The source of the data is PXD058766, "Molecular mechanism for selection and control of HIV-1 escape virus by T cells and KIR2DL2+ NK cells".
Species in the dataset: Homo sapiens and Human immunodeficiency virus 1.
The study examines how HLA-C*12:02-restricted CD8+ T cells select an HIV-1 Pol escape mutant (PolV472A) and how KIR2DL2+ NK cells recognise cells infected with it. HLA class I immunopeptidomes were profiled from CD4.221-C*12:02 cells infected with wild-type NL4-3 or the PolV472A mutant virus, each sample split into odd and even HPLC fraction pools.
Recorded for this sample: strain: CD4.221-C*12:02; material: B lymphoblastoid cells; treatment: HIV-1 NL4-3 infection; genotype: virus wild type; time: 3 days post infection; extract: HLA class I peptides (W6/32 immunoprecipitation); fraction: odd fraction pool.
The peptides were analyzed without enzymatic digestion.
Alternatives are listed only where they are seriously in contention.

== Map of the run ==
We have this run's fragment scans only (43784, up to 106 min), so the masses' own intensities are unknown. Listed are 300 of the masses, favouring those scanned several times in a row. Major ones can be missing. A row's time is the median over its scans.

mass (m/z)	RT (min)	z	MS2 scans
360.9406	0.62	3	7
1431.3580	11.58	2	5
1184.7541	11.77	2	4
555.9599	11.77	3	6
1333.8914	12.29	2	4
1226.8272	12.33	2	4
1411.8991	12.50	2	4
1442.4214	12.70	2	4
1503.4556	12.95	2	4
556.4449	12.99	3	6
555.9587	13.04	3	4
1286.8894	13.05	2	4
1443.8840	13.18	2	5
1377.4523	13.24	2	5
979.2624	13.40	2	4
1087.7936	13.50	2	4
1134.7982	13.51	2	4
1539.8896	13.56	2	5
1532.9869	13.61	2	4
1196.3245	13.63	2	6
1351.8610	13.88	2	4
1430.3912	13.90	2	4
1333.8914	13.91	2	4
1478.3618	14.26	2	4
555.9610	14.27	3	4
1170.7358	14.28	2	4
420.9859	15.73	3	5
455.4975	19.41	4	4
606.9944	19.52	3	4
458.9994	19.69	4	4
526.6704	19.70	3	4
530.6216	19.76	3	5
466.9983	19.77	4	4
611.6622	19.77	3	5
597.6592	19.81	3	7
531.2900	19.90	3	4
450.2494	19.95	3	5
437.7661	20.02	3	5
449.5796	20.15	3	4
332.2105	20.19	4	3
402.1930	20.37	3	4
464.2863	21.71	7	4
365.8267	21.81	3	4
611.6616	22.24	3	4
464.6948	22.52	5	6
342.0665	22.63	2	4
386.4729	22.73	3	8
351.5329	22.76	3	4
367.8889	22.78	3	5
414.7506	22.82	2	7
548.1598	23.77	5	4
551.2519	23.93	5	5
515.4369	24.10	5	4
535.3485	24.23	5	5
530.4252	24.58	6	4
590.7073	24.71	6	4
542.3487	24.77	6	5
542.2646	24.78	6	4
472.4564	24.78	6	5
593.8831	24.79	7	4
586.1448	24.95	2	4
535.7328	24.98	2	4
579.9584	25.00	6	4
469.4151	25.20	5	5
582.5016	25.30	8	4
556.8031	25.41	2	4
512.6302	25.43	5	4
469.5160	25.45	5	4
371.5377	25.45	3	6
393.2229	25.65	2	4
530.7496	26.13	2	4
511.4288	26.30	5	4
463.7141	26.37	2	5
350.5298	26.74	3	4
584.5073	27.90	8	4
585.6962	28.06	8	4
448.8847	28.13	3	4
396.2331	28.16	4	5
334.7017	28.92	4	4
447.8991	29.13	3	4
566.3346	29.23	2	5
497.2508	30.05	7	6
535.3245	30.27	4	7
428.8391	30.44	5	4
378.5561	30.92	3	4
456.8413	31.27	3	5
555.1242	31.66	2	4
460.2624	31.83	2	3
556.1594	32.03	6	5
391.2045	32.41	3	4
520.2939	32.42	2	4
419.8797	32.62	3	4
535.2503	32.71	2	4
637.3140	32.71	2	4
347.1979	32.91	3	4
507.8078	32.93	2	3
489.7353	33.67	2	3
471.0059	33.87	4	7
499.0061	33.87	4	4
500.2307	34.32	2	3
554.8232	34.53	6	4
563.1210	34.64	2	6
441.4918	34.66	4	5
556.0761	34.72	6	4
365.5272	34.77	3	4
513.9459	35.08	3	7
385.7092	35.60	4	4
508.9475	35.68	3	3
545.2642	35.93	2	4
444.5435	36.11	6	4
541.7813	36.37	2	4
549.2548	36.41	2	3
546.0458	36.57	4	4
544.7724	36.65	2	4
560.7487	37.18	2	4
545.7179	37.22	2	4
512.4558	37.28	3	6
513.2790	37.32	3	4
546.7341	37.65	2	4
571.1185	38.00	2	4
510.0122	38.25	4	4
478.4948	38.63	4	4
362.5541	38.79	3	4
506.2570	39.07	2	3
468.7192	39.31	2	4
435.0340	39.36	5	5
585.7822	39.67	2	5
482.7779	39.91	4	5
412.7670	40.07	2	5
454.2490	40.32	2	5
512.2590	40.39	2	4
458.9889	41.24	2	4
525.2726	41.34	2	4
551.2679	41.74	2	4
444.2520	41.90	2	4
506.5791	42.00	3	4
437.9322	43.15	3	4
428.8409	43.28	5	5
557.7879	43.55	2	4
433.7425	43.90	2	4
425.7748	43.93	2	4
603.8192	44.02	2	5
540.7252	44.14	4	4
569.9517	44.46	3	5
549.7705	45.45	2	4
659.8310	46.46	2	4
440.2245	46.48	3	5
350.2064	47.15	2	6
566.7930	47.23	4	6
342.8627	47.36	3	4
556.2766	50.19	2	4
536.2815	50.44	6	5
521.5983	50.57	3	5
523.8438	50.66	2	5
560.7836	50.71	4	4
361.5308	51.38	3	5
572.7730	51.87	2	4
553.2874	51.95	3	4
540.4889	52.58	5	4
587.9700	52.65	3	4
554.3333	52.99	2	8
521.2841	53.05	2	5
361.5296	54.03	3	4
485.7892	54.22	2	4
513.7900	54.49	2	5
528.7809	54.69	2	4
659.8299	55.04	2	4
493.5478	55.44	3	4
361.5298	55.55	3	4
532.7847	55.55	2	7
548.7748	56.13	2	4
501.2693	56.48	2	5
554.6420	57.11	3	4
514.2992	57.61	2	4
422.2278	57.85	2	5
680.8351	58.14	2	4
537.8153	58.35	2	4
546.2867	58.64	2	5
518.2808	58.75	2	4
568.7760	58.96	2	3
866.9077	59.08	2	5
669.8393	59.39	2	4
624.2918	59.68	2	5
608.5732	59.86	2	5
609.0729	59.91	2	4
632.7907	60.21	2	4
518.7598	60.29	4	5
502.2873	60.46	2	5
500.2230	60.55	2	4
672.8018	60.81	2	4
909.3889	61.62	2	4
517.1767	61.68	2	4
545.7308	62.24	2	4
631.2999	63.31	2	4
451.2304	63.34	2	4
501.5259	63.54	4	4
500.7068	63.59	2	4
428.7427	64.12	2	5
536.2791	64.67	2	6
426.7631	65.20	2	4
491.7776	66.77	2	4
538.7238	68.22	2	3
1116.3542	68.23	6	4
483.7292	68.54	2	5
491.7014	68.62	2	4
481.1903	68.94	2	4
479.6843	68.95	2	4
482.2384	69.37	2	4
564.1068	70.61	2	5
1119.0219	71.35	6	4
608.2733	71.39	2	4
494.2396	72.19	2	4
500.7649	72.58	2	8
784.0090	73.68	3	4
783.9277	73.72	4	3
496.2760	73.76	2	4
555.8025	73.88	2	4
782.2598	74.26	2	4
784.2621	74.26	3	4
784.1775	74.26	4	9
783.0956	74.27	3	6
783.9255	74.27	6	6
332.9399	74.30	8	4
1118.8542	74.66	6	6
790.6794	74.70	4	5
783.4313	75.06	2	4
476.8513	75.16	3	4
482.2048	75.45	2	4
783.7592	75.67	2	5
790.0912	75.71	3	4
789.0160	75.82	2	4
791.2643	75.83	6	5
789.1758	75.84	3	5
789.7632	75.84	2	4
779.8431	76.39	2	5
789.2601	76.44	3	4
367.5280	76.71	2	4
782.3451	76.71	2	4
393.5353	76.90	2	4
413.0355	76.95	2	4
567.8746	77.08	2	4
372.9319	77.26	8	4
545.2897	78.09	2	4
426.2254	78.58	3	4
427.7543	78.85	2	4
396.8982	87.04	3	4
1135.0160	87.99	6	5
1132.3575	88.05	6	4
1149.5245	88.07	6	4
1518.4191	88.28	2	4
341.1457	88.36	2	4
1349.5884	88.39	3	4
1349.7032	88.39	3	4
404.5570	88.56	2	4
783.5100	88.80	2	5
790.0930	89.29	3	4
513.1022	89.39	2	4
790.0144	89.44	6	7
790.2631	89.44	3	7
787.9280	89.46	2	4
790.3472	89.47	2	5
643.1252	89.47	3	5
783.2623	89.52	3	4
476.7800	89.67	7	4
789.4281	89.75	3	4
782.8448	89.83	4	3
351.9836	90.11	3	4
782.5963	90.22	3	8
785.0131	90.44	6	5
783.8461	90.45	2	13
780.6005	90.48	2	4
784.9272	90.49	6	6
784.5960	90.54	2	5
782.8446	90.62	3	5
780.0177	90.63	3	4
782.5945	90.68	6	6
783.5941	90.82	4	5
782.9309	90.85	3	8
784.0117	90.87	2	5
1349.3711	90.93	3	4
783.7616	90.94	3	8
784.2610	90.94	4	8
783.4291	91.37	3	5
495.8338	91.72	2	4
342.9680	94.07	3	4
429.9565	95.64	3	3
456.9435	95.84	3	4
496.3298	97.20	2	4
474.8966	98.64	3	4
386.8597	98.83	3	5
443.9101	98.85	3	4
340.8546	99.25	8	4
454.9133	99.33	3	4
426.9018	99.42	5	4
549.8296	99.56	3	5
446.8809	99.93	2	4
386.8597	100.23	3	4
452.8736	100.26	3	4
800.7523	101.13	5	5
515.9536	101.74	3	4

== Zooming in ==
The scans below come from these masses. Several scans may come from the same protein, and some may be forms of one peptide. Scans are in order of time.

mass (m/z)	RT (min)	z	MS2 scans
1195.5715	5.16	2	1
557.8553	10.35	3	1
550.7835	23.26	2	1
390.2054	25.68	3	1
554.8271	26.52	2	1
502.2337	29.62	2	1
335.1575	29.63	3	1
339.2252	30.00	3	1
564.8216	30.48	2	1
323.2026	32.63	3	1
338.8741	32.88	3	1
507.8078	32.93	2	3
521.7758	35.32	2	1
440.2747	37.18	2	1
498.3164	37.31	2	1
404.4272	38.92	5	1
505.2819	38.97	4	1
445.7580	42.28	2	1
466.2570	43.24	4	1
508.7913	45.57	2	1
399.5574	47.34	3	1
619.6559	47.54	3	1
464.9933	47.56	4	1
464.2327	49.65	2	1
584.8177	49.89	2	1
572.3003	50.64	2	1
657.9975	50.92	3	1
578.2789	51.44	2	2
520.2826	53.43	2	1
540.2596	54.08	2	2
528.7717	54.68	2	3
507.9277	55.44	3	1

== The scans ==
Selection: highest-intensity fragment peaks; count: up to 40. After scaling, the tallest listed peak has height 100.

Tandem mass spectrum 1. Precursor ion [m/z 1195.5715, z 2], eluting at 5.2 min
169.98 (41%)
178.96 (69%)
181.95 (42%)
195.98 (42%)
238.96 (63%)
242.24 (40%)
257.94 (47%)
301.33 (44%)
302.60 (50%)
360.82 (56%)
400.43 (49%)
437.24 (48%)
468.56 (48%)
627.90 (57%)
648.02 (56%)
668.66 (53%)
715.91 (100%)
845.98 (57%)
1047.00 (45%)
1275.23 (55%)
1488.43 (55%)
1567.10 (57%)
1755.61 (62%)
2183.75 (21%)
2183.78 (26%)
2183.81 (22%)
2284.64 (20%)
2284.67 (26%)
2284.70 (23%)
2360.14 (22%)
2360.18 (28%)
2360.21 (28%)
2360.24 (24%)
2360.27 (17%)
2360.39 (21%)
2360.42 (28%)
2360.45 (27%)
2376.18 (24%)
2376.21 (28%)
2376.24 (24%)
First choice: not identified

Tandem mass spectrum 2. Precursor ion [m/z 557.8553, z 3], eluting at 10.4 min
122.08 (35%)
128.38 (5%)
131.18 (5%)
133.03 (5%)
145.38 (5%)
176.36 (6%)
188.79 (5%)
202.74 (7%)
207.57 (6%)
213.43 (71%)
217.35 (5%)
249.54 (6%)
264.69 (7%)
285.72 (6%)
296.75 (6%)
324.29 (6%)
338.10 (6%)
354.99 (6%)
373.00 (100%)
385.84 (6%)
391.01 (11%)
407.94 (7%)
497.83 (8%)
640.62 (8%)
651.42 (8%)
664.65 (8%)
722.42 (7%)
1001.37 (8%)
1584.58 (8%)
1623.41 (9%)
First choice: none found

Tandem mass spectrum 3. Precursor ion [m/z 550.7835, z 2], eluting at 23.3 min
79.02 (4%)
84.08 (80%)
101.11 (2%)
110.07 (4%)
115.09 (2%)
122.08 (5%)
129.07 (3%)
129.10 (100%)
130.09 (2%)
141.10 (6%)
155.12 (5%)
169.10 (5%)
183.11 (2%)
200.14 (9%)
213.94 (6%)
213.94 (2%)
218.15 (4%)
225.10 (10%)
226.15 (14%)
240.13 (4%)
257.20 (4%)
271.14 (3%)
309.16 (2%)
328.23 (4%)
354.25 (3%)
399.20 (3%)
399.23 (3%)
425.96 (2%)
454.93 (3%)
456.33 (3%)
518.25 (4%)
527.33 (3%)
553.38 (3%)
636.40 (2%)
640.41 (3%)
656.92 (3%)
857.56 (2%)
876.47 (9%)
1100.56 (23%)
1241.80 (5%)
First choice: no peptide assigned

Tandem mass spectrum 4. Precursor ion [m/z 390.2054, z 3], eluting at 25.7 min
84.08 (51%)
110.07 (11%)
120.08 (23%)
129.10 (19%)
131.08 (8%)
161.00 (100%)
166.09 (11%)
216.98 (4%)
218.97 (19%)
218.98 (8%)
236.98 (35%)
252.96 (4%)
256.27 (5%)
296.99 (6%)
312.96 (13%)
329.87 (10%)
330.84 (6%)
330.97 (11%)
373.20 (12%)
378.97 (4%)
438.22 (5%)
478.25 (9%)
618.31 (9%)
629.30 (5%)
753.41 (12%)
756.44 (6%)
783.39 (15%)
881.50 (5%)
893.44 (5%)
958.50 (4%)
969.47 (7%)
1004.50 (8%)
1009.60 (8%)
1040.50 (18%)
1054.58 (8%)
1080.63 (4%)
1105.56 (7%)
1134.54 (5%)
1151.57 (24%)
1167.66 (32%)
First choice: KAWHQKSHF - 0.99
From: Pre-B-cell leukemia transcription factor-interacting protein 1 (PBXIP1, Q96AQ6)
Peak assignments: 84.08: immonium K-NH3; 110.07: immonium H; 120.08: immonium F; 166.09: y1; 629.30: y5-NH3; 783.39: y6; 969.47: y7; 1040.50: y8

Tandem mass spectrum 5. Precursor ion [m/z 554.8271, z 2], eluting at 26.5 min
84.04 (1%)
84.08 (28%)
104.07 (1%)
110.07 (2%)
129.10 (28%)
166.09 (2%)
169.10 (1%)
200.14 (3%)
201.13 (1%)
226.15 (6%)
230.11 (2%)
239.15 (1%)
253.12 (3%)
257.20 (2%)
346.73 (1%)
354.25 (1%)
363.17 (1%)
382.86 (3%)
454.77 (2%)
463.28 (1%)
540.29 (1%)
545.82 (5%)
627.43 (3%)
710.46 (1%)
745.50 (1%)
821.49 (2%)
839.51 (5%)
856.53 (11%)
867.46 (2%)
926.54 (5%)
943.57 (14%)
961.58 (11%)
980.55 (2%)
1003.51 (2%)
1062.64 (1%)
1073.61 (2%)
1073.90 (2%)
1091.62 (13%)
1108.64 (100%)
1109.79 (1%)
First choice: KIRTKTQSF - 0.99
From: Protein MAK16 homolog (MAK16, Q9BXY0)
Peak assignments: 84.04: immonium Q-NH3; 84.08: immonium K-NH3; 166.09: y1; 253.12: y2; 363.17: y3-H2O; 463.28: b8-H2O++; 545.82: prec-H2O++; 627.43: b5; 710.46: b6-H2O; 839.51: b7-NH3; 856.53: b7; 867.46: y7; 926.54: b8-NH3; 943.57: b8; 980.55: y8; 1108.64: prec

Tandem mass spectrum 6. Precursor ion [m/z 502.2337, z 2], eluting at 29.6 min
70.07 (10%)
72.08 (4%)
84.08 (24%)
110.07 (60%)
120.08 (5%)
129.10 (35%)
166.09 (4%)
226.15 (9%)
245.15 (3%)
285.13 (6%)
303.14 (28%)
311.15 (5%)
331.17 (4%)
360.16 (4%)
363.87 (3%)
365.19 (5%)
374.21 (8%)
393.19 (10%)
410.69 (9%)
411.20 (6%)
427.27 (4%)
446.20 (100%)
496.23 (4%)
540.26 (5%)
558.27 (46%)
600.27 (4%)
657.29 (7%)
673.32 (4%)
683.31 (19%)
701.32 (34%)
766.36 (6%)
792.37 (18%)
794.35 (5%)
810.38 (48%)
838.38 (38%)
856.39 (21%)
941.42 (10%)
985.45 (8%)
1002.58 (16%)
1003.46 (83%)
First choice: SSRDPGTHF - 0.99
From: Signal-transducing adaptor protein 2 (STAP2, Q9UGK3)
Peak assignments: 70.07: immonium P; 110.07: immonium H; 120.08: immonium F; 166.09: y1; 285.13: y2-H2O; 303.14: y2; 331.17: b3; 393.19: internal PGTH; 410.69: b8-H2O++; 446.20: b4; 540.26: y5-H2O; 558.27: y5; 600.27: b6; 673.32: a7; 683.31: b7-H2O; 701.32: b7; 810.38: a8; 838.38: b8; 1003.46: prec

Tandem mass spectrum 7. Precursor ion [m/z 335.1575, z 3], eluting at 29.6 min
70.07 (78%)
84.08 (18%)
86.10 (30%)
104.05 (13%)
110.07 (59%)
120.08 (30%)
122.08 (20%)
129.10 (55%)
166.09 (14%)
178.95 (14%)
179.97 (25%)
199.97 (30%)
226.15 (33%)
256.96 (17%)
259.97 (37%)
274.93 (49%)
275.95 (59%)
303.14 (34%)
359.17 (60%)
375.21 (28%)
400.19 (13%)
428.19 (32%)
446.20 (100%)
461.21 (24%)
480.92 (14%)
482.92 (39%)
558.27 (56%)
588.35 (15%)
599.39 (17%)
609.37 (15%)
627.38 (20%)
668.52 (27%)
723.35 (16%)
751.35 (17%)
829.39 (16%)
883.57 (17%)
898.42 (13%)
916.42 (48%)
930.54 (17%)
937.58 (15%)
The same neutral mass as scan 6, in a different charge state and at about the same time. The peaks in common include that scan's b4, y1, y2 and y5.
First choice: SSRDPGTHF - 0.99
From: Signal-transducing adaptor protein 2 (STAP2, Q9UGK3)
Peak assignments: 70.07: immonium P; 110.07: immonium H; 120.08: immonium F; 166.09: y1; 303.14: y2; 359.17: internal SRD; 428.19: b4-H2O; 446.20: b4; 461.21: y4; 558.27: y5; 829.39: y7; 898.42: y8-H2O; 916.42: y8

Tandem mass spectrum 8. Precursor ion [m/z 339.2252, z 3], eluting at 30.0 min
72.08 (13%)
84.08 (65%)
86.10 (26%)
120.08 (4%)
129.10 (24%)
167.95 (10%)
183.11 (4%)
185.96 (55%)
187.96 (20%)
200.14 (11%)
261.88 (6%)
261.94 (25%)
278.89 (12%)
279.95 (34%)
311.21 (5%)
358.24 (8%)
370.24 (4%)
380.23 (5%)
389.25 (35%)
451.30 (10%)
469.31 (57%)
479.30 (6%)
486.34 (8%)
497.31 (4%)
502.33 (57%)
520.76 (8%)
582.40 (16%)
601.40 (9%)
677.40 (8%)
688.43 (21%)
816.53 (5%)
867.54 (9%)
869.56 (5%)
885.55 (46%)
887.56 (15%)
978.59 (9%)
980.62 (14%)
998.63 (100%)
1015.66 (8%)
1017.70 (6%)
First choice: KAKSVIRTL - 0.99
From: Protein Hook homolog 3 (HOOK3, Q86VS8)
Peak assignments: 72.08: immonium V; 84.08: immonium K-NH3; 86.10: immonium L/I; 183.11: b2-NH3; 200.14: b2; 311.21: b3-NH3; 389.25: y3; 497.31: b5-NH3; 502.33: y4; 601.40: y5; 688.43: y6; 816.53: y7; 867.54: b8-NH3; 869.56: y8-H2O; 887.56: y8; 1015.66: prec

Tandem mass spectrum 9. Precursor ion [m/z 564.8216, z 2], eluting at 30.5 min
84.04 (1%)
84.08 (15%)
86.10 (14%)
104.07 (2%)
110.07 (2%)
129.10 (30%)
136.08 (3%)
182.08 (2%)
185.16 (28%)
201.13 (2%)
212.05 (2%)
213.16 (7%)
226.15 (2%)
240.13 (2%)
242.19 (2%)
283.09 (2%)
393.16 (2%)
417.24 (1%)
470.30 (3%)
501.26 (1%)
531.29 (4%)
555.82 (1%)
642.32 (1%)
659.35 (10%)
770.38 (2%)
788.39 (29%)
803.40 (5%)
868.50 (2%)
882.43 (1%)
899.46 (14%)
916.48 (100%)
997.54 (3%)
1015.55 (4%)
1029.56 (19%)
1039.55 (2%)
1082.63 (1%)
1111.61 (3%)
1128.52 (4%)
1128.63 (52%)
First choice: VIKEQNREL - 0.99
From: Charged multivesicular body protein 2b (CHMP2B, Q9UQN3)
Peak assignments: 84.04: immonium E-H2O; 84.08: immonium K-NH3; 86.10: immonium L/I; 185.16: a2; 213.16: b2; 242.19: internal IK; 417.24: y3; 470.30: b4; 531.29: y4; 555.82: prec-H2O++; 642.32: y5-NH3; 659.35: y5; 770.38: y6-H2O; 788.39: y6; 868.50: b7; 899.46: y7-NH3; 916.48: y7; 997.54: b8; 1029.56: y8; 1128.63: prec

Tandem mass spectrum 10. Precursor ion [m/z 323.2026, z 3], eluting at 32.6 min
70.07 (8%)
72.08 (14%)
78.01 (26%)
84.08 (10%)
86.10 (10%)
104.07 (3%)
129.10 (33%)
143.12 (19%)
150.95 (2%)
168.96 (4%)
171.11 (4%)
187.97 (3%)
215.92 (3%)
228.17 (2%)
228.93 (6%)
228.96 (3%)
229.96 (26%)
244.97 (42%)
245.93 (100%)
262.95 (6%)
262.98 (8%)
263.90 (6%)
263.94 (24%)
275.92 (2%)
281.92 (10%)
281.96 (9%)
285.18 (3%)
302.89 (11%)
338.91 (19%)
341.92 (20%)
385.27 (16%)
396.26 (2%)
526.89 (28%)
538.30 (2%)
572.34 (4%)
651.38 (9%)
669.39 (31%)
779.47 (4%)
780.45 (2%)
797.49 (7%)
First choice: AVKPPTNKL - 0.90
From: PC4 and SFRS1-interacting protein (PSIP1, O75475)
Peak assignments: 70.07: immonium P; 72.08: immonium V; 84.08: immonium K-NH3; 86.10: immonium L/I; 143.12: a2; 171.11: b2; 396.26: b4; 538.30: internal PPTNK; 572.34: y5; 651.38: y6-H2O; 669.39: y6; 779.47: y7-H2O; 780.45: y7-NH3; 797.49: y7

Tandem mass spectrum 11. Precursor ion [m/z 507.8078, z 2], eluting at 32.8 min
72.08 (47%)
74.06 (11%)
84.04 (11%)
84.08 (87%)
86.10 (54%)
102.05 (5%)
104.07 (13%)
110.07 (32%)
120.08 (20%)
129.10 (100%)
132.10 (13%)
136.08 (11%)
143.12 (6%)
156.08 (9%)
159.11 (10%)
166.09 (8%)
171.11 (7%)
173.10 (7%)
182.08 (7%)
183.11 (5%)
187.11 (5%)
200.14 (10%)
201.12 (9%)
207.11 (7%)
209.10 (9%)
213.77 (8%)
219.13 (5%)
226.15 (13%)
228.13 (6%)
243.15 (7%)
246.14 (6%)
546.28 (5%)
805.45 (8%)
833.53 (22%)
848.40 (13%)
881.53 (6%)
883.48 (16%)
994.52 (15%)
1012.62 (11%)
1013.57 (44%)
First choice: HAIKVGVKY - 0.35
From: Polyribonucleotide nucleotidyltransferase 1, mitochondrial (PNPT1, Q8TCS8), if the peptide is right
Peak assignments: 72.08: immonium V; 84.08: immonium K-NH3; 86.10: immonium L/I; 110.07: immonium H; 136.08: immonium Y; 182.08: y1; 209.10: b2; 833.53: b8

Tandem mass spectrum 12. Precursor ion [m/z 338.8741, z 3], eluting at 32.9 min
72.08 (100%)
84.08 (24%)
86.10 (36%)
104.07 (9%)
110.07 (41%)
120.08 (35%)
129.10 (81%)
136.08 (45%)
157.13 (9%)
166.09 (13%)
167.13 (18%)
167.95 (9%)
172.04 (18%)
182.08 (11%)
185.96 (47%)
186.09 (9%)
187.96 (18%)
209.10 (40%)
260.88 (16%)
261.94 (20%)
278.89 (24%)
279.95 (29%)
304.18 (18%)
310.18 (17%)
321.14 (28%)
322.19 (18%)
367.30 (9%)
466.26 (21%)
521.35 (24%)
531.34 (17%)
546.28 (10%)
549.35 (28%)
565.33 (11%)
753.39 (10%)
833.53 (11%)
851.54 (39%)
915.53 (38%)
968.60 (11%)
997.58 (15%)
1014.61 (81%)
First choice: HAIKVGVKY - 0.99
From: Polyribonucleotide nucleotidyltransferase 1, mitochondrial (PNPT1, Q8TCS8)
Peak assignments: 72.08: immonium V; 84.08: immonium K-NH3; 86.10: immonium L/I; 110.07: immonium H; 136.08: immonium Y; 182.08: y1; 209.10: b2; 304.18: b3-H2O; 310.18: y2; 322.19: b3; 466.26: y4; 521.35: a5; 531.34: b5-H2O; 549.35: b5; 565.33: y5; 833.53: b8; 1014.61: prec

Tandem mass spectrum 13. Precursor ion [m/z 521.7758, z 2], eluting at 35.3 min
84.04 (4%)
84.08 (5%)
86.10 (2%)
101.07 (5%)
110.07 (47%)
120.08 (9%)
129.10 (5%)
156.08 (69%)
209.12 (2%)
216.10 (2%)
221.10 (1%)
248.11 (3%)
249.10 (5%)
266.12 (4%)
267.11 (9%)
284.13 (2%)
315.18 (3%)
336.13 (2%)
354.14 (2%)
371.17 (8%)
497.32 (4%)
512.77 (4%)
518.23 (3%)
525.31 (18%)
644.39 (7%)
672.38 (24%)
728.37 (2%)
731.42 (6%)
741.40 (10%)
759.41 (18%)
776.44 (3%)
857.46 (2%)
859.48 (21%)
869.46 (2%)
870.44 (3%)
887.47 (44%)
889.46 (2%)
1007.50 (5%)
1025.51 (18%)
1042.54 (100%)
First choice: RASPLFSQH - 0.99
From: Pre-rRNA-processing protein TSR1 homolog (TSR1, Q2NL82)
Peak assignments: 84.04: immonium Q-NH3; 86.10: immonium L/I; 101.07: immonium Q; 110.07: immonium H; 120.08: immonium F; 156.08: y1; 216.10: internal SQ; 266.12: y2-H2O; 267.11: y2-NH3; 284.13: y2; 315.18: b3; 354.14: y3-NH3; 371.17: y3; 497.32: a5; 512.77: prec-H2O++; 518.23: y4; 525.31: b5; 644.39: a6; 672.38: b6; 728.37: y6; 731.42: a7; 741.40: b7-H2O; 759.41: b7; 859.48: a8; 869.46: b8-H2O; 870.44: b8-NH3; 887.47: b8; 1042.54: prec

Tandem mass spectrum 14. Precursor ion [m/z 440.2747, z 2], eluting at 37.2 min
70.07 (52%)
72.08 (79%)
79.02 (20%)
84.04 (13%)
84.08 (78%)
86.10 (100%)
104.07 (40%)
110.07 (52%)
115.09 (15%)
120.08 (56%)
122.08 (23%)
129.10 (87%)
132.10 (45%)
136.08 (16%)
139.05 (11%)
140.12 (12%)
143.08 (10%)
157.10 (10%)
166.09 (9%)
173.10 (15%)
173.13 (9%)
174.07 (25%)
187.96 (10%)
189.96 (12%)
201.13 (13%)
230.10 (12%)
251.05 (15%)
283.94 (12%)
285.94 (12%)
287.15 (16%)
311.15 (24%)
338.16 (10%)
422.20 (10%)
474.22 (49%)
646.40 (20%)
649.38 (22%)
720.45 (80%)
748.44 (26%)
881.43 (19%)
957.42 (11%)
First choice: AAKHLAGVL - 0.85
From: Tetratricopeptide repeat protein 7A (TTC7A, Q9ULT0)
Peak assignments: 72.08: immonium V; 84.08: immonium K-NH3; 86.10: immonium L/I; 110.07: immonium H; 115.09: a2; 132.10: y1; 143.08: b2; 649.38: b7; 720.45: y7-NH3; 748.44: b8

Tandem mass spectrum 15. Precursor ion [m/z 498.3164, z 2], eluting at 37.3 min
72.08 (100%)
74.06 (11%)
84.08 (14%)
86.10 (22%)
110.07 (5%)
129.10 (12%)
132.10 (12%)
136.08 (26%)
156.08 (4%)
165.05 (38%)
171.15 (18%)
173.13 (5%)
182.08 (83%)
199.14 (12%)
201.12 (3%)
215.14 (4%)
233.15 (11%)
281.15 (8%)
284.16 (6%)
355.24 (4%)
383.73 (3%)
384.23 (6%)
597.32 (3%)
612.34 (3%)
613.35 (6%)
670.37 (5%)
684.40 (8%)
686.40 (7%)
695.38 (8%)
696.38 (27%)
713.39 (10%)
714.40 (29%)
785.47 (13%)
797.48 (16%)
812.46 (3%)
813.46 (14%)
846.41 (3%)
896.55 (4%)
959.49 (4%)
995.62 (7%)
First choice: VVITKVVTH - 0.98
From: NADPH oxidase 2 (CYBB, P04839)
Peak assignments: 72.08: immonium V; 74.06: immonium T; 84.08: immonium K-NH3; 86.10: immonium L/I; 110.07: immonium H; 156.08: y1; 171.15: a2; 199.14: b2; 684.40: y6; 797.48: y7; 896.55: y8; 995.62: prec

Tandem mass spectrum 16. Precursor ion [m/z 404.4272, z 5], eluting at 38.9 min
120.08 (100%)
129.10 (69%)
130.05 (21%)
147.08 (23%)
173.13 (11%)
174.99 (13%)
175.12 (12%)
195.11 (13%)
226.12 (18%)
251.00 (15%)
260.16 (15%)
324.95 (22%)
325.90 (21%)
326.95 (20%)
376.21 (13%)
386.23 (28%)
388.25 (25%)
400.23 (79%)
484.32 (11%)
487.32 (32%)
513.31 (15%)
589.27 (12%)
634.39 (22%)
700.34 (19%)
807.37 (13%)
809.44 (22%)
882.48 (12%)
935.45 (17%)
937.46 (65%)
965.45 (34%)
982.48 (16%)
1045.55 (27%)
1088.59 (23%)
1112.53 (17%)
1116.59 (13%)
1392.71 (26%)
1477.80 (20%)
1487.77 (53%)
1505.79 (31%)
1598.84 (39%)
First choice: LERQFRSQAFNKLPQR - 0.90
From: UbiA prenyltransferase domain-containing protein 1 (UBIAD1, Q9Y5Z9)
Peak assignments: 120.08: immonium F; 175.12: y1; 400.23: y3; 513.31: y4; 1045.55: b8; 1088.59: a9; 1116.59: b9; 1477.80: a12; 1487.77: b12-H2O; 1505.79: b12

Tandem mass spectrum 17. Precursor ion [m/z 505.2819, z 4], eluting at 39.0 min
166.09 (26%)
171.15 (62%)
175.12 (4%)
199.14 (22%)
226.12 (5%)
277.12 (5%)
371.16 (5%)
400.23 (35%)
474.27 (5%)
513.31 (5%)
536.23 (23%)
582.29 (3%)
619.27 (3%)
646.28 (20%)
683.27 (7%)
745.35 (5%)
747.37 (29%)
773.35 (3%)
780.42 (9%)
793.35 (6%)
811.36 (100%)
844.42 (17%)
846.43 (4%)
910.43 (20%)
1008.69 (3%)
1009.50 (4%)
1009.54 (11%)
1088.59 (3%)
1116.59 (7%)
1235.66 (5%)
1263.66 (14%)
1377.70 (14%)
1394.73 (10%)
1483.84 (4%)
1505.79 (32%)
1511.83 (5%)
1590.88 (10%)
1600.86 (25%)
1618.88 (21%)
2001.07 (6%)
The same neutral mass as scan 16, at another charge and at about the same time. The peaks in common include that scan's b9, b12, y1, y3 and y4.
First choice: LERQFRSQAFNKLPQR - 0.90
From: UbiA prenyltransferase domain-containing protein 1 (UBIAD1, Q9Y5Z9)
Peak assignments: 175.12: y1; 400.23: y3; 513.31: y4; 1088.59: a9; 1116.59: b9; 1235.66: a10; 1263.66: b10; 1377.70: b11; 1505.79: b12; 1590.88: a13; 1600.86: b13-H2O; 1618.88: b13
Probable second peptide in the scan: VVKM[Oxidation]PSGEF, charge 2, m/z 505.25; its peaks: 166.09: y1; 199.14: b2; 474.27: b4; 536.23: y5; 683.27: y6; 811.36: y7; 844.42: b8; 910.43: y8

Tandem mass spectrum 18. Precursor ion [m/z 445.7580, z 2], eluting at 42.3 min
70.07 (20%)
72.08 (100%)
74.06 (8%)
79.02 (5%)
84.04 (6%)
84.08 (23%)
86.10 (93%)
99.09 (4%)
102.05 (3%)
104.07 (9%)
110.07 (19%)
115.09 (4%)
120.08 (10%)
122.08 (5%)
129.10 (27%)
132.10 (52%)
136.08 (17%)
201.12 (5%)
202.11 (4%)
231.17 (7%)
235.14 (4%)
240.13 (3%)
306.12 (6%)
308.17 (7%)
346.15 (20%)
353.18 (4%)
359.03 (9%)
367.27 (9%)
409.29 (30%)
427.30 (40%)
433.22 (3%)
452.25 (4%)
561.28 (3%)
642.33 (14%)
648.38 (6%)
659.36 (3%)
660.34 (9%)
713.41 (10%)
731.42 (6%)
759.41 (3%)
First choice: VAHPPGTVI - 0.90
From: ETS-related transcription factor Elf-1 (ELF1, P32519)
Peak assignments: 70.07: immonium P; 72.08: immonium V; 74.06: immonium T; 86.10: immonium L/I; 110.07: immonium H; 132.10: y1; 201.12: internal TV; 231.17: y2; 308.17: b3; 353.18: internal PPGT; 452.25: internal PPGTV; 642.33: b7-H2O; 660.34: b7; 731.42: a8; 759.41: b8

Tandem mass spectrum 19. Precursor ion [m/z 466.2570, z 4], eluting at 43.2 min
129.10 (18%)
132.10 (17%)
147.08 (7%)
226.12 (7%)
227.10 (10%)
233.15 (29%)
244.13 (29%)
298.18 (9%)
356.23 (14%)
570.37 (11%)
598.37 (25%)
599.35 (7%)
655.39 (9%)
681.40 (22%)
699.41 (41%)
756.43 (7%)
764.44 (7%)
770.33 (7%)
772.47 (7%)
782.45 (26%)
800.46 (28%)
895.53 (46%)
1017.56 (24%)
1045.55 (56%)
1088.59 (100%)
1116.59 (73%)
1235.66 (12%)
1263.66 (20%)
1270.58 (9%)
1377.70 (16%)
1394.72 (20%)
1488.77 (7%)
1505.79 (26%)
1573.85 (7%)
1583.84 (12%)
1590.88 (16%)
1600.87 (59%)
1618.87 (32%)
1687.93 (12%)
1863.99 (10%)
Against scan 17, the neutral mass is about 156.10 Da lighter. Recurring here: scan 17's b9, b10, b11, b12 and b13. Moved by the same mass: that scan's y3 to 244.13 (y2 here).
First choice: LERQFRSQAFNKLPQ - 0.99
From: UbiA prenyltransferase domain-containing protein 1 (UBIAD1, Q9Y5Z9)
Peak assignments: 147.08: y1; 226.12: y2-H2O; 227.10: y2-NH3; 244.13: y2; 356.23: internal NKL; 599.35: y5; 1017.56: a8; 1045.55: b8; 1088.59: a9; 1116.59: b9; 1235.66: a10; 1263.66: b10; 1377.70: b11; 1488.77: b12-NH3; 1505.79: b12; 1590.88: a13; 1600.87: b13-H2O; 1618.87: b13

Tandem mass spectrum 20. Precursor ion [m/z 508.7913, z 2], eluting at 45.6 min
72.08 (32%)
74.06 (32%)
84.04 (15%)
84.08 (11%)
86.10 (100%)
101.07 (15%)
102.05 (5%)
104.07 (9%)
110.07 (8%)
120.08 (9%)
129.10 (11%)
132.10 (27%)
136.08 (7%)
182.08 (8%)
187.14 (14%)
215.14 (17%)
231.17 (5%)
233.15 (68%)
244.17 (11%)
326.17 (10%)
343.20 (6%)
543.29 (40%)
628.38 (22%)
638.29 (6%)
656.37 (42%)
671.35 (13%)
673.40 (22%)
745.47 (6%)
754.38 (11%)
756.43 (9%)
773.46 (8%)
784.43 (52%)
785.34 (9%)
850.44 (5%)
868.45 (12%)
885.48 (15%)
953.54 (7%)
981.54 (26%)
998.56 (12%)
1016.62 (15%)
First choice: ITRGDIQTL - 0.99
From: Sentrin-specific protease 2 (SENP2, Q9HC62)
Peak assignments: 74.06: immonium T; 84.04: immonium Q-NH3; 86.10: immonium L/I; 101.07: immonium Q; 132.10: y1; 187.14: a2; 215.14: b2; 233.15: y2; 343.20: y3-H2O; 543.29: b5; 628.38: a6; 656.37: b6; 756.43: a7; 784.43: b7; 868.45: b8-NH3; 885.48: b8

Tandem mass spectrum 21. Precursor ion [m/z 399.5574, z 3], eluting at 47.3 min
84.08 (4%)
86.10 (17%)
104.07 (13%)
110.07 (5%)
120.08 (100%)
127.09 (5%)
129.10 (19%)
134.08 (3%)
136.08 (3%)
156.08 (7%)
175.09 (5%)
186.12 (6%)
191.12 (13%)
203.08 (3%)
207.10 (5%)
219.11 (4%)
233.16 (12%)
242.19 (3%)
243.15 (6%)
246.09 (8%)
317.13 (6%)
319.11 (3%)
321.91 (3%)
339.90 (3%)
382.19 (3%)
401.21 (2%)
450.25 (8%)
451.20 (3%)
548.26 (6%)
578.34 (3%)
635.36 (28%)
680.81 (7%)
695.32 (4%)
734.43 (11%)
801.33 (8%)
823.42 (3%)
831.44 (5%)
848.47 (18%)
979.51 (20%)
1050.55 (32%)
First choice: FILKFPHSAH - 0.99
From: Large ribosomal subunit protein eL14 (RPL14, P50914)
Peak assignments: 84.08: immonium K-NH3; 86.10: immonium L/I; 110.07: immonium H; 120.08: immonium F; 156.08: y1; 233.16: a2; 382.19: internal FPH; 451.20: y4; 548.26: y5; 695.32: y6; 823.42: y7

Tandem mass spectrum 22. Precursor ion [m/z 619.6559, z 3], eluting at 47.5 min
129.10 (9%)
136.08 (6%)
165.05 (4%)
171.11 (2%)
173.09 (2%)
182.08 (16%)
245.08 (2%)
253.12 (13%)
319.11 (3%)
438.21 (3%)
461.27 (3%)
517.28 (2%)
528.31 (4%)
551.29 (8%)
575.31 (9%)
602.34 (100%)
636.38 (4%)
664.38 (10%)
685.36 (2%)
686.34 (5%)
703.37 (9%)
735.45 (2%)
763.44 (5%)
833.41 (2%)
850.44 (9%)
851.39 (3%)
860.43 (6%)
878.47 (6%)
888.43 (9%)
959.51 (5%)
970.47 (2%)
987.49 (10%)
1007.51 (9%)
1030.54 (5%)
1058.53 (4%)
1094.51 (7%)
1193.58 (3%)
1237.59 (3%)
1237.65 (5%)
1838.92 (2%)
First choice: DKGHIIVDEFQNTNVK - 0.99
From: Glutathione reductase, mitochondrial (GSR, P00390)
Peak assignments: 129.10: y1-H2O; 438.21: b4; 461.27: y4; 551.29: b5; 575.31: y5; 636.38: a6; 664.38: b6; 685.36: y6-H2O; 686.34: y6-NH3; 703.37: y6; 735.45: a7; 763.44: b7; 833.41: y7-NH3; 850.44: y7; 878.47: b8; 1007.51: b9; 1094.51: y9; 1193.58: y10

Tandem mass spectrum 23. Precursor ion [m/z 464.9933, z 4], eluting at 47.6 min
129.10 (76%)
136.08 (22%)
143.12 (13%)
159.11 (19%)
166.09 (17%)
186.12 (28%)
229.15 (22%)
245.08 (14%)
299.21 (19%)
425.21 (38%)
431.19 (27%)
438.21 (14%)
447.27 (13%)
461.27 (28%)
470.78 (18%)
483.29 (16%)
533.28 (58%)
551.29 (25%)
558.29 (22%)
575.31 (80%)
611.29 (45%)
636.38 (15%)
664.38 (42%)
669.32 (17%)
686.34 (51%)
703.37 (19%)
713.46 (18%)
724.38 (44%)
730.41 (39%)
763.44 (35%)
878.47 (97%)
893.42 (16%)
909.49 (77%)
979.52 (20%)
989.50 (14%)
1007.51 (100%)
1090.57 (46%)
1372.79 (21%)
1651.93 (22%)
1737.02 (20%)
Same neutral mass as scan 22, at another charge and at about the same time. Recurring here: that scan's b5, b6, b7, b8, b9, y4, y5 and y6.
First choice: DKGHIIVDEFQNTNVK - 0.99
From: Glutathione reductase, mitochondrial (GSR, P00390)
Peak assignments: 129.10: y1-H2O; 186.12: internal KG; 229.15: y2-NH3; 245.08: internal DE; 438.21: b4; 461.27: y4; 533.28: b5-H2O; 551.29: b5; 558.29: y5-NH3; 575.31: y5; 636.38: a6; 664.38: b6; 686.34: y6-NH3; 703.37: y6; 763.44: b7; 878.47: b8; 979.52: a9; 989.50: b9-H2O; 1007.51: b9

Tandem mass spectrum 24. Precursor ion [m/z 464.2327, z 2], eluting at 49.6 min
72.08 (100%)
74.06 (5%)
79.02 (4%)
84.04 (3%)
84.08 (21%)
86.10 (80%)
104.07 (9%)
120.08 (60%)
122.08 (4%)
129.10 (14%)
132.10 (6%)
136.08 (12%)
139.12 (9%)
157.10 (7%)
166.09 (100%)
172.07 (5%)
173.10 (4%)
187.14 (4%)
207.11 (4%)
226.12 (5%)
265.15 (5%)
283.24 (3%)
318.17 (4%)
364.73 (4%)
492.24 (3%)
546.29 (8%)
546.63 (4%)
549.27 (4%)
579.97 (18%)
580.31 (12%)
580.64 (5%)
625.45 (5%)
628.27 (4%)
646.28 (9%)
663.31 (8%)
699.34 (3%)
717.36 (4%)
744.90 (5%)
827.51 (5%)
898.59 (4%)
First choice: KSFEGNVF - 0.95
From: Cell cycle control protein 50A (TMEM30A, Q9NV96)
Peak assignments: 72.08: immonium V; 84.04: immonium E-H2O; 84.08: immonium K-NH3; 120.08: immonium F; 166.09: y1; 172.07: internal GN; 265.15: y2; 492.24: b4; 549.27: b5; 646.28: b6-NH3; 663.31: b6

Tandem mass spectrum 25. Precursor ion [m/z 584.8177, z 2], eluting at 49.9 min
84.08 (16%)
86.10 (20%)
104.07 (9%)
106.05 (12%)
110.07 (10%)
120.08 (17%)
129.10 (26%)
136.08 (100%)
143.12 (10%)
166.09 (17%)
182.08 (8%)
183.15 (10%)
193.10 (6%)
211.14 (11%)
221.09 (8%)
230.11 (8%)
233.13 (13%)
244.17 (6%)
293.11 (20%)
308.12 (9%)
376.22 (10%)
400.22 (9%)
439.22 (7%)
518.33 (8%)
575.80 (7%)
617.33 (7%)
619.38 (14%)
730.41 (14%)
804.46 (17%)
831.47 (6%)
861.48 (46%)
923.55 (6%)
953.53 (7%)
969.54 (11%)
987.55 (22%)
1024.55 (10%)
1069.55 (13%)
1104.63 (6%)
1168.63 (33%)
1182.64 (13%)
First choice: M[Oxidation]LKDIIKEY - 0.90
From: Melanoma-associated antigen D2 (MAGED2, Q9UNF1)
Peak assignments: 84.08: immonium K-NH3; 86.10: immonium L/I; 136.08: immonium Y; 182.08: y1; 233.13: a2; 293.11: y2-H2O; 439.22: y3; 617.33: b5; 730.41: b6; 923.55: b8-CH4SO; 969.54: b8-H2O; 987.55: b8; 1168.63: prec

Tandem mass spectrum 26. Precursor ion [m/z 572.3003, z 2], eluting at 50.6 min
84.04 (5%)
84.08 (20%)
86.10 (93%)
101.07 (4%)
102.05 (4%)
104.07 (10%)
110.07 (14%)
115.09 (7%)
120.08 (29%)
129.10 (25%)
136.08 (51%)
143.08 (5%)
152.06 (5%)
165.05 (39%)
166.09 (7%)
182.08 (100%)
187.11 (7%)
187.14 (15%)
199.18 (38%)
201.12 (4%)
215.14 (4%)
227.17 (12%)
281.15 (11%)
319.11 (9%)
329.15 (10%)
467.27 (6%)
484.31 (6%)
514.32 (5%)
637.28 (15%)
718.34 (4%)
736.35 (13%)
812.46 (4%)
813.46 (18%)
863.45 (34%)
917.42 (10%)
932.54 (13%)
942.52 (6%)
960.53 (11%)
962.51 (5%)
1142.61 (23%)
First choice: IIKEYTDVY - 0.99
From: Melanoma-associated antigen D2 (MAGED2, Q9UNF1)
Peak assignments: 84.04: immonium E-H2O; 84.08: immonium K-NH3; 86.10: immonium L/I; 102.05: immonium E; 136.08: immonium Y; 182.08: y1; 199.18: a2; 227.17: b2; 281.15: y2; 484.31: b4; 863.45: b7; 917.42: y7; 962.51: b8

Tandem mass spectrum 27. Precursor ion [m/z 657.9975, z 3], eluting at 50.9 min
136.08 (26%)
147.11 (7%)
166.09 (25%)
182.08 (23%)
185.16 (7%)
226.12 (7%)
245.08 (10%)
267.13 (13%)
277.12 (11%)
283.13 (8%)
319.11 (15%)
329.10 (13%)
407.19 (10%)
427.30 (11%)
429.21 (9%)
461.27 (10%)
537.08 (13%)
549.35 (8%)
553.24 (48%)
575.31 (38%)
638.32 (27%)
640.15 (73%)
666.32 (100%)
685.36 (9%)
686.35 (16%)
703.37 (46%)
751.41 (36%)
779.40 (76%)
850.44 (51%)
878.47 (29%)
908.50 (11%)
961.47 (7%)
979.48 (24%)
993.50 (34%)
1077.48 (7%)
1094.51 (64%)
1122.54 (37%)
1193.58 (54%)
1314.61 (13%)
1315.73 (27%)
Compared with scan 22, this peptide measures about 115.02 Da heavier. Shared peaks include that scan's y4, y5, y6, y7, y9 and y10. Shifted by that mass: scan 22's b4 to 553.24 (b5 here), b5 to 666.32 (b6 here), b6 to 779.40 (b7 here), b7 to 878.47 (b8 here), b8 to 993.50 (b9 here).
First choice: DDKGHIIVDEFQNTNVK - 0.99
From: Glutathione reductase, mitochondrial (GSR, P00390)
Peak assignments: 147.11: y1; 245.08: internal DE; 277.12: b5++; 429.21: internal NTNV; 461.27: y4; 553.24: b5; 575.31: y5; 638.32: a6; 666.32: b6; 685.36: y6-H2O; 686.35: y6-NH3; 703.37: y6; 751.41: a7; 779.40: b7; 850.44: y7; 878.47: b8; 961.47: y8-H2O; 979.48: y8; 993.50: b9; 1077.48: y9-NH3; 1094.51: y9; 1122.54: b10; 1193.58: y10

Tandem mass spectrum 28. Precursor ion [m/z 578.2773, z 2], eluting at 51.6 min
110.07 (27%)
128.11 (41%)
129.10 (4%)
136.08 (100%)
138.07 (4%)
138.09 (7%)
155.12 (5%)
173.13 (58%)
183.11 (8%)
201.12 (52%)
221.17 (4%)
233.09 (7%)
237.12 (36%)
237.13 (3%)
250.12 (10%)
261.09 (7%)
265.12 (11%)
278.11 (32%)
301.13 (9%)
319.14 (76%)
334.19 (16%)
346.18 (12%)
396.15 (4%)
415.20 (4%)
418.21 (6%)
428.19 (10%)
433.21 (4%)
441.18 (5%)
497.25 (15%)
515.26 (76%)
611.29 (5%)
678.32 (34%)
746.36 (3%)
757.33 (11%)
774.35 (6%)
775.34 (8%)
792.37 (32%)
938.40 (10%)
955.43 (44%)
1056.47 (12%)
First choice: VTYNYPVHY - 0.99
From: Cell cycle control protein 50A (TMEM30A, Q9NV96)
Peak assignments: 110.07: immonium H; 136.08: immonium Y; 173.13: a2; 183.11: b2-H2O; 201.12: b2; 237.12: internal TY-CO; 237.13: internal VH; 250.12: internal YN-CO; 265.12: internal TY; 278.11: internal YN; 301.13: y2-H2O; 319.14: y2; 334.19: internal PVH; 346.18: b3-H2O; 418.21: y3; 441.18: internal YNY; 497.25: y4-H2O; 515.26: y4; 678.32: y5; 775.34: y6-NH3; 792.37: y6; 938.40: y7-NH3; 955.43: y7; 1056.47: y8

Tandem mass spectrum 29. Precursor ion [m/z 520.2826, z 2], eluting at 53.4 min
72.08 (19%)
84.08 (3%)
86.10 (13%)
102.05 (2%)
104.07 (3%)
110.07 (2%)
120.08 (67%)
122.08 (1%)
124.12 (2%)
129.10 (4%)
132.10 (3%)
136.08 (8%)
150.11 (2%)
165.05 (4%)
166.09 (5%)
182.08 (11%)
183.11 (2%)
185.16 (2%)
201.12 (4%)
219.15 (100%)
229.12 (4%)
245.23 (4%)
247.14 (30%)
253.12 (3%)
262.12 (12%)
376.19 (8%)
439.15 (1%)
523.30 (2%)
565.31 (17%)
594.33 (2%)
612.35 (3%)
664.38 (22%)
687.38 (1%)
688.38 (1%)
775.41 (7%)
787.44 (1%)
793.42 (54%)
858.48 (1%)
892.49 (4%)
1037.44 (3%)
First choice: FVEVGRVAY - 0.99
From: Large ribosomal subunit protein eL14 (RPL14, P50914)
Peak assignments: 72.08: immonium V; 102.05: immonium E; 120.08: immonium F; 136.08: immonium Y; 182.08: y1; 201.12: internal VE-CO; 219.15: a2; 229.12: internal VE; 247.14: b2; 253.12: y2; 376.19: b3; 565.31: y5; 664.38: y6; 688.38: b6; 775.41: y7-H2O; 787.44: b7; 793.42: y7; 858.48: b8; 892.49: y8

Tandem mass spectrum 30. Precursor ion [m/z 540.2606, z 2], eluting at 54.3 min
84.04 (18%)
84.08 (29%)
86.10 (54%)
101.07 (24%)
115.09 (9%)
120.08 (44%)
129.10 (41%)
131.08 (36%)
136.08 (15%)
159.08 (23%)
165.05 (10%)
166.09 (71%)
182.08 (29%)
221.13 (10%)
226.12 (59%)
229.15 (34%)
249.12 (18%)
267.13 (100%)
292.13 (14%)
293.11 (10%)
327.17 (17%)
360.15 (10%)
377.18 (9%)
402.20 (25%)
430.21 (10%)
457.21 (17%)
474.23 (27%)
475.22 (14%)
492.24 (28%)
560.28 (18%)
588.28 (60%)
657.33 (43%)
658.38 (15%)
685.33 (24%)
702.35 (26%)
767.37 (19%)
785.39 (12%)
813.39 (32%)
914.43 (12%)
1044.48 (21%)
First choice: SAKDWPQTF - 0.99
From: Trafficking protein particle complex subunit 9 (TRAPPC9, Q96Q05)
Peak assignments: 84.04: immonium Q-NH3; 84.08: immonium K-NH3; 101.07: immonium Q; 120.08: immonium F; 131.08: a2; 159.08: b2; 166.09: y1; 226.12: internal PQ; 249.12: y2-H2O; 267.13: y2; 327.17: internal PQT; 377.18: y3-H2O; 402.20: b4; 430.21: internal KDW; 474.23: y4-H2O; 475.22: y4-NH3; 492.24: y4; 560.28: a5; 588.28: b5; 657.33: a6; 685.33: b6; 785.39: a7; 813.39: b7; 914.43: b8

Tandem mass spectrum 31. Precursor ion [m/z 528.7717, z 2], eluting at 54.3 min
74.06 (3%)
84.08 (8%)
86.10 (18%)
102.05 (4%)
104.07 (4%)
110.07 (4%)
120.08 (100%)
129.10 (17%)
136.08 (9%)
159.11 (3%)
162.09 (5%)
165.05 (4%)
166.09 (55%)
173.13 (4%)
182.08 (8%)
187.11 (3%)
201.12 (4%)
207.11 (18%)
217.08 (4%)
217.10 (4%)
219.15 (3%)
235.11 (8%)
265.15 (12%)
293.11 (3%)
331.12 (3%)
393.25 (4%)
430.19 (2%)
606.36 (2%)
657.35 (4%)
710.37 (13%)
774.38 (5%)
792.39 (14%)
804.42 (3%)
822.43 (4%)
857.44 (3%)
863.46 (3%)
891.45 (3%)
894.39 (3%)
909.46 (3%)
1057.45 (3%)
First choice: FSSENVKVF - 0.99
From: C1GALT1-specific chaperone 1 (C1GALT1C1, Q96EU7)
Peak assignments: 84.08: immonium K-NH3; 102.05: immonium E; 120.08: immonium F; 166.09: y1; 207.11: a2; 217.08: internal SE; 217.10: b2-H2O; 235.11: b2; 265.15: y2; 331.12: internal SEN; 393.25: y3; 430.19: internal SENV; 606.36: y5; 774.38: b7-H2O; 792.39: b7; 804.42: y7-H2O; 822.43: y7; 863.46: a8; 891.45: b8; 909.46: y8

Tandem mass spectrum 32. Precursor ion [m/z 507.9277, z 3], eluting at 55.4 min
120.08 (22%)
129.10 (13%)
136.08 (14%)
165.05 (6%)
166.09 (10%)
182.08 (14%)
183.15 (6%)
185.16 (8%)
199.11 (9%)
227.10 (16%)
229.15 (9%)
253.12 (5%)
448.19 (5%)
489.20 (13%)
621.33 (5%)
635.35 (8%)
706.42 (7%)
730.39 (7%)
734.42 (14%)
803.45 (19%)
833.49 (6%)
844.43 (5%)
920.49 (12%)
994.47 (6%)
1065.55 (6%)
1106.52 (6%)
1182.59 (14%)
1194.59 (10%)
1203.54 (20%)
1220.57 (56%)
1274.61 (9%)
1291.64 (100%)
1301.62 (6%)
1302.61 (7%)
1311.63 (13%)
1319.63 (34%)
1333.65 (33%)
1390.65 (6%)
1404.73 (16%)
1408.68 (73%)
First choice: no reliable match

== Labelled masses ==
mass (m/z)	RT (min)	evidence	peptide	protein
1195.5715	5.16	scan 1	unassigned	-
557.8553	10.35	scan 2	unassigned	-
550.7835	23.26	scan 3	unassigned	-
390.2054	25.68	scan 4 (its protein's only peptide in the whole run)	KAWHQKSHF	PBXIP1 (rests on one peptide)
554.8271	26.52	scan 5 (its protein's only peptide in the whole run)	KIRTKTQSF	MAK16 (rests on one peptide)
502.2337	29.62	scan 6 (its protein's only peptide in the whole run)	SSRDPGTHF	STAP2 (rests on one peptide)
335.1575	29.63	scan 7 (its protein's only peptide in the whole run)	SSRDPGTHF	STAP2 (rests on one peptide)
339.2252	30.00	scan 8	KAKSVIRTL	HOOK3
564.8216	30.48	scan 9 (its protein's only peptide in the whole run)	VIKEQNREL	CHMP2B (rests on one peptide)
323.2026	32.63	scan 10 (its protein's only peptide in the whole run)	AVKPPTNKL	PSIP1 (rests on one peptide)
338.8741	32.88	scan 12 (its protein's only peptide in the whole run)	HAIKVGVKY	PNPT1 (rests on one peptide)
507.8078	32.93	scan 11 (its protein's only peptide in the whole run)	HAIKVGVKY (only a guess)	PNPT1, if the peptide is right (rests on one peptide)
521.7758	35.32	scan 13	RASPLFSQH	TSR1
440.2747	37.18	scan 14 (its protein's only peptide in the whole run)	AAKHLAGVL	TTC7A (rests on one peptide)
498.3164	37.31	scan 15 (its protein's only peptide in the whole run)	VVITKVVTH	CYBB (rests on one peptide)
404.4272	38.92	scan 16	LERQFRSQAFNKLPQR	UBIAD1
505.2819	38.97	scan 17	LERQFRSQAFNKLPQR	UBIAD1
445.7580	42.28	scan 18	VAHPPGTVI	ELF1
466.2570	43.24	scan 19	LERQFRSQAFNKLPQ	UBIAD1
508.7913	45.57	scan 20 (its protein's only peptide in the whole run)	ITRGDIQTL	SENP2 (rests on one peptide)
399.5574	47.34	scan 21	FILKFPHSAH	RPL14
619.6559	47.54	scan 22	DKGHIIVDEFQNTNVK	GSR
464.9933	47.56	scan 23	DKGHIIVDEFQNTNVK	GSR
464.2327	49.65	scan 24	KSFEGNVF	TMEM30A
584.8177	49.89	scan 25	M[Oxidation]LKDIIKEY	MAGED2
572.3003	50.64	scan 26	IIKEYTDVY	MAGED2
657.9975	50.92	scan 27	DDKGHIIVDEFQNTNVK	GSR
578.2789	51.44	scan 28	VTYNYPVHY	TMEM30A
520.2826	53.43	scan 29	FVEVGRVAY	RPL14
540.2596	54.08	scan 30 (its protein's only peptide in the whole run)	SAKDWPQTF	TRAPPC9 (rests on one peptide)
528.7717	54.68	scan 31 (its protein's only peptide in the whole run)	FSSENVKVF	C1GALT1C1 (rests on one peptide)
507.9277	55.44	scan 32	unassigned	-

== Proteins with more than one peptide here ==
- Scans 16, 17 and 19: 2 peptides of UbiA prenyltransferase domain-containing protein 1 (UBIAD1, Q9Y5Z9). These scans cover residues 296-311 of its 338 residues.
- Scans 21 and 29: 2 peptides of Large ribosomal subunit protein eL14 (RPL14, P50914). These scans cover residues 6-14 and 60-69 of its 215 residues.
- Scans 22, 23 and 27: 2 peptides of Glutathione reductase, mitochondrial (GSR, P00390). These scans cover residues 352-368 of its 522 residues.
- Scans 24 and 28: 2 peptides of Cell cycle control protein 50A (TMEM30A, Q9NV96). These scans cover residues 112-119 and 295-303 of its 361 residues.
- Scans 25 and 26: 2 peptides of Melanoma-associated antigen D2 (MAGED2, Q9UNF1). These scans cover residues 305-317 of its 606 residues.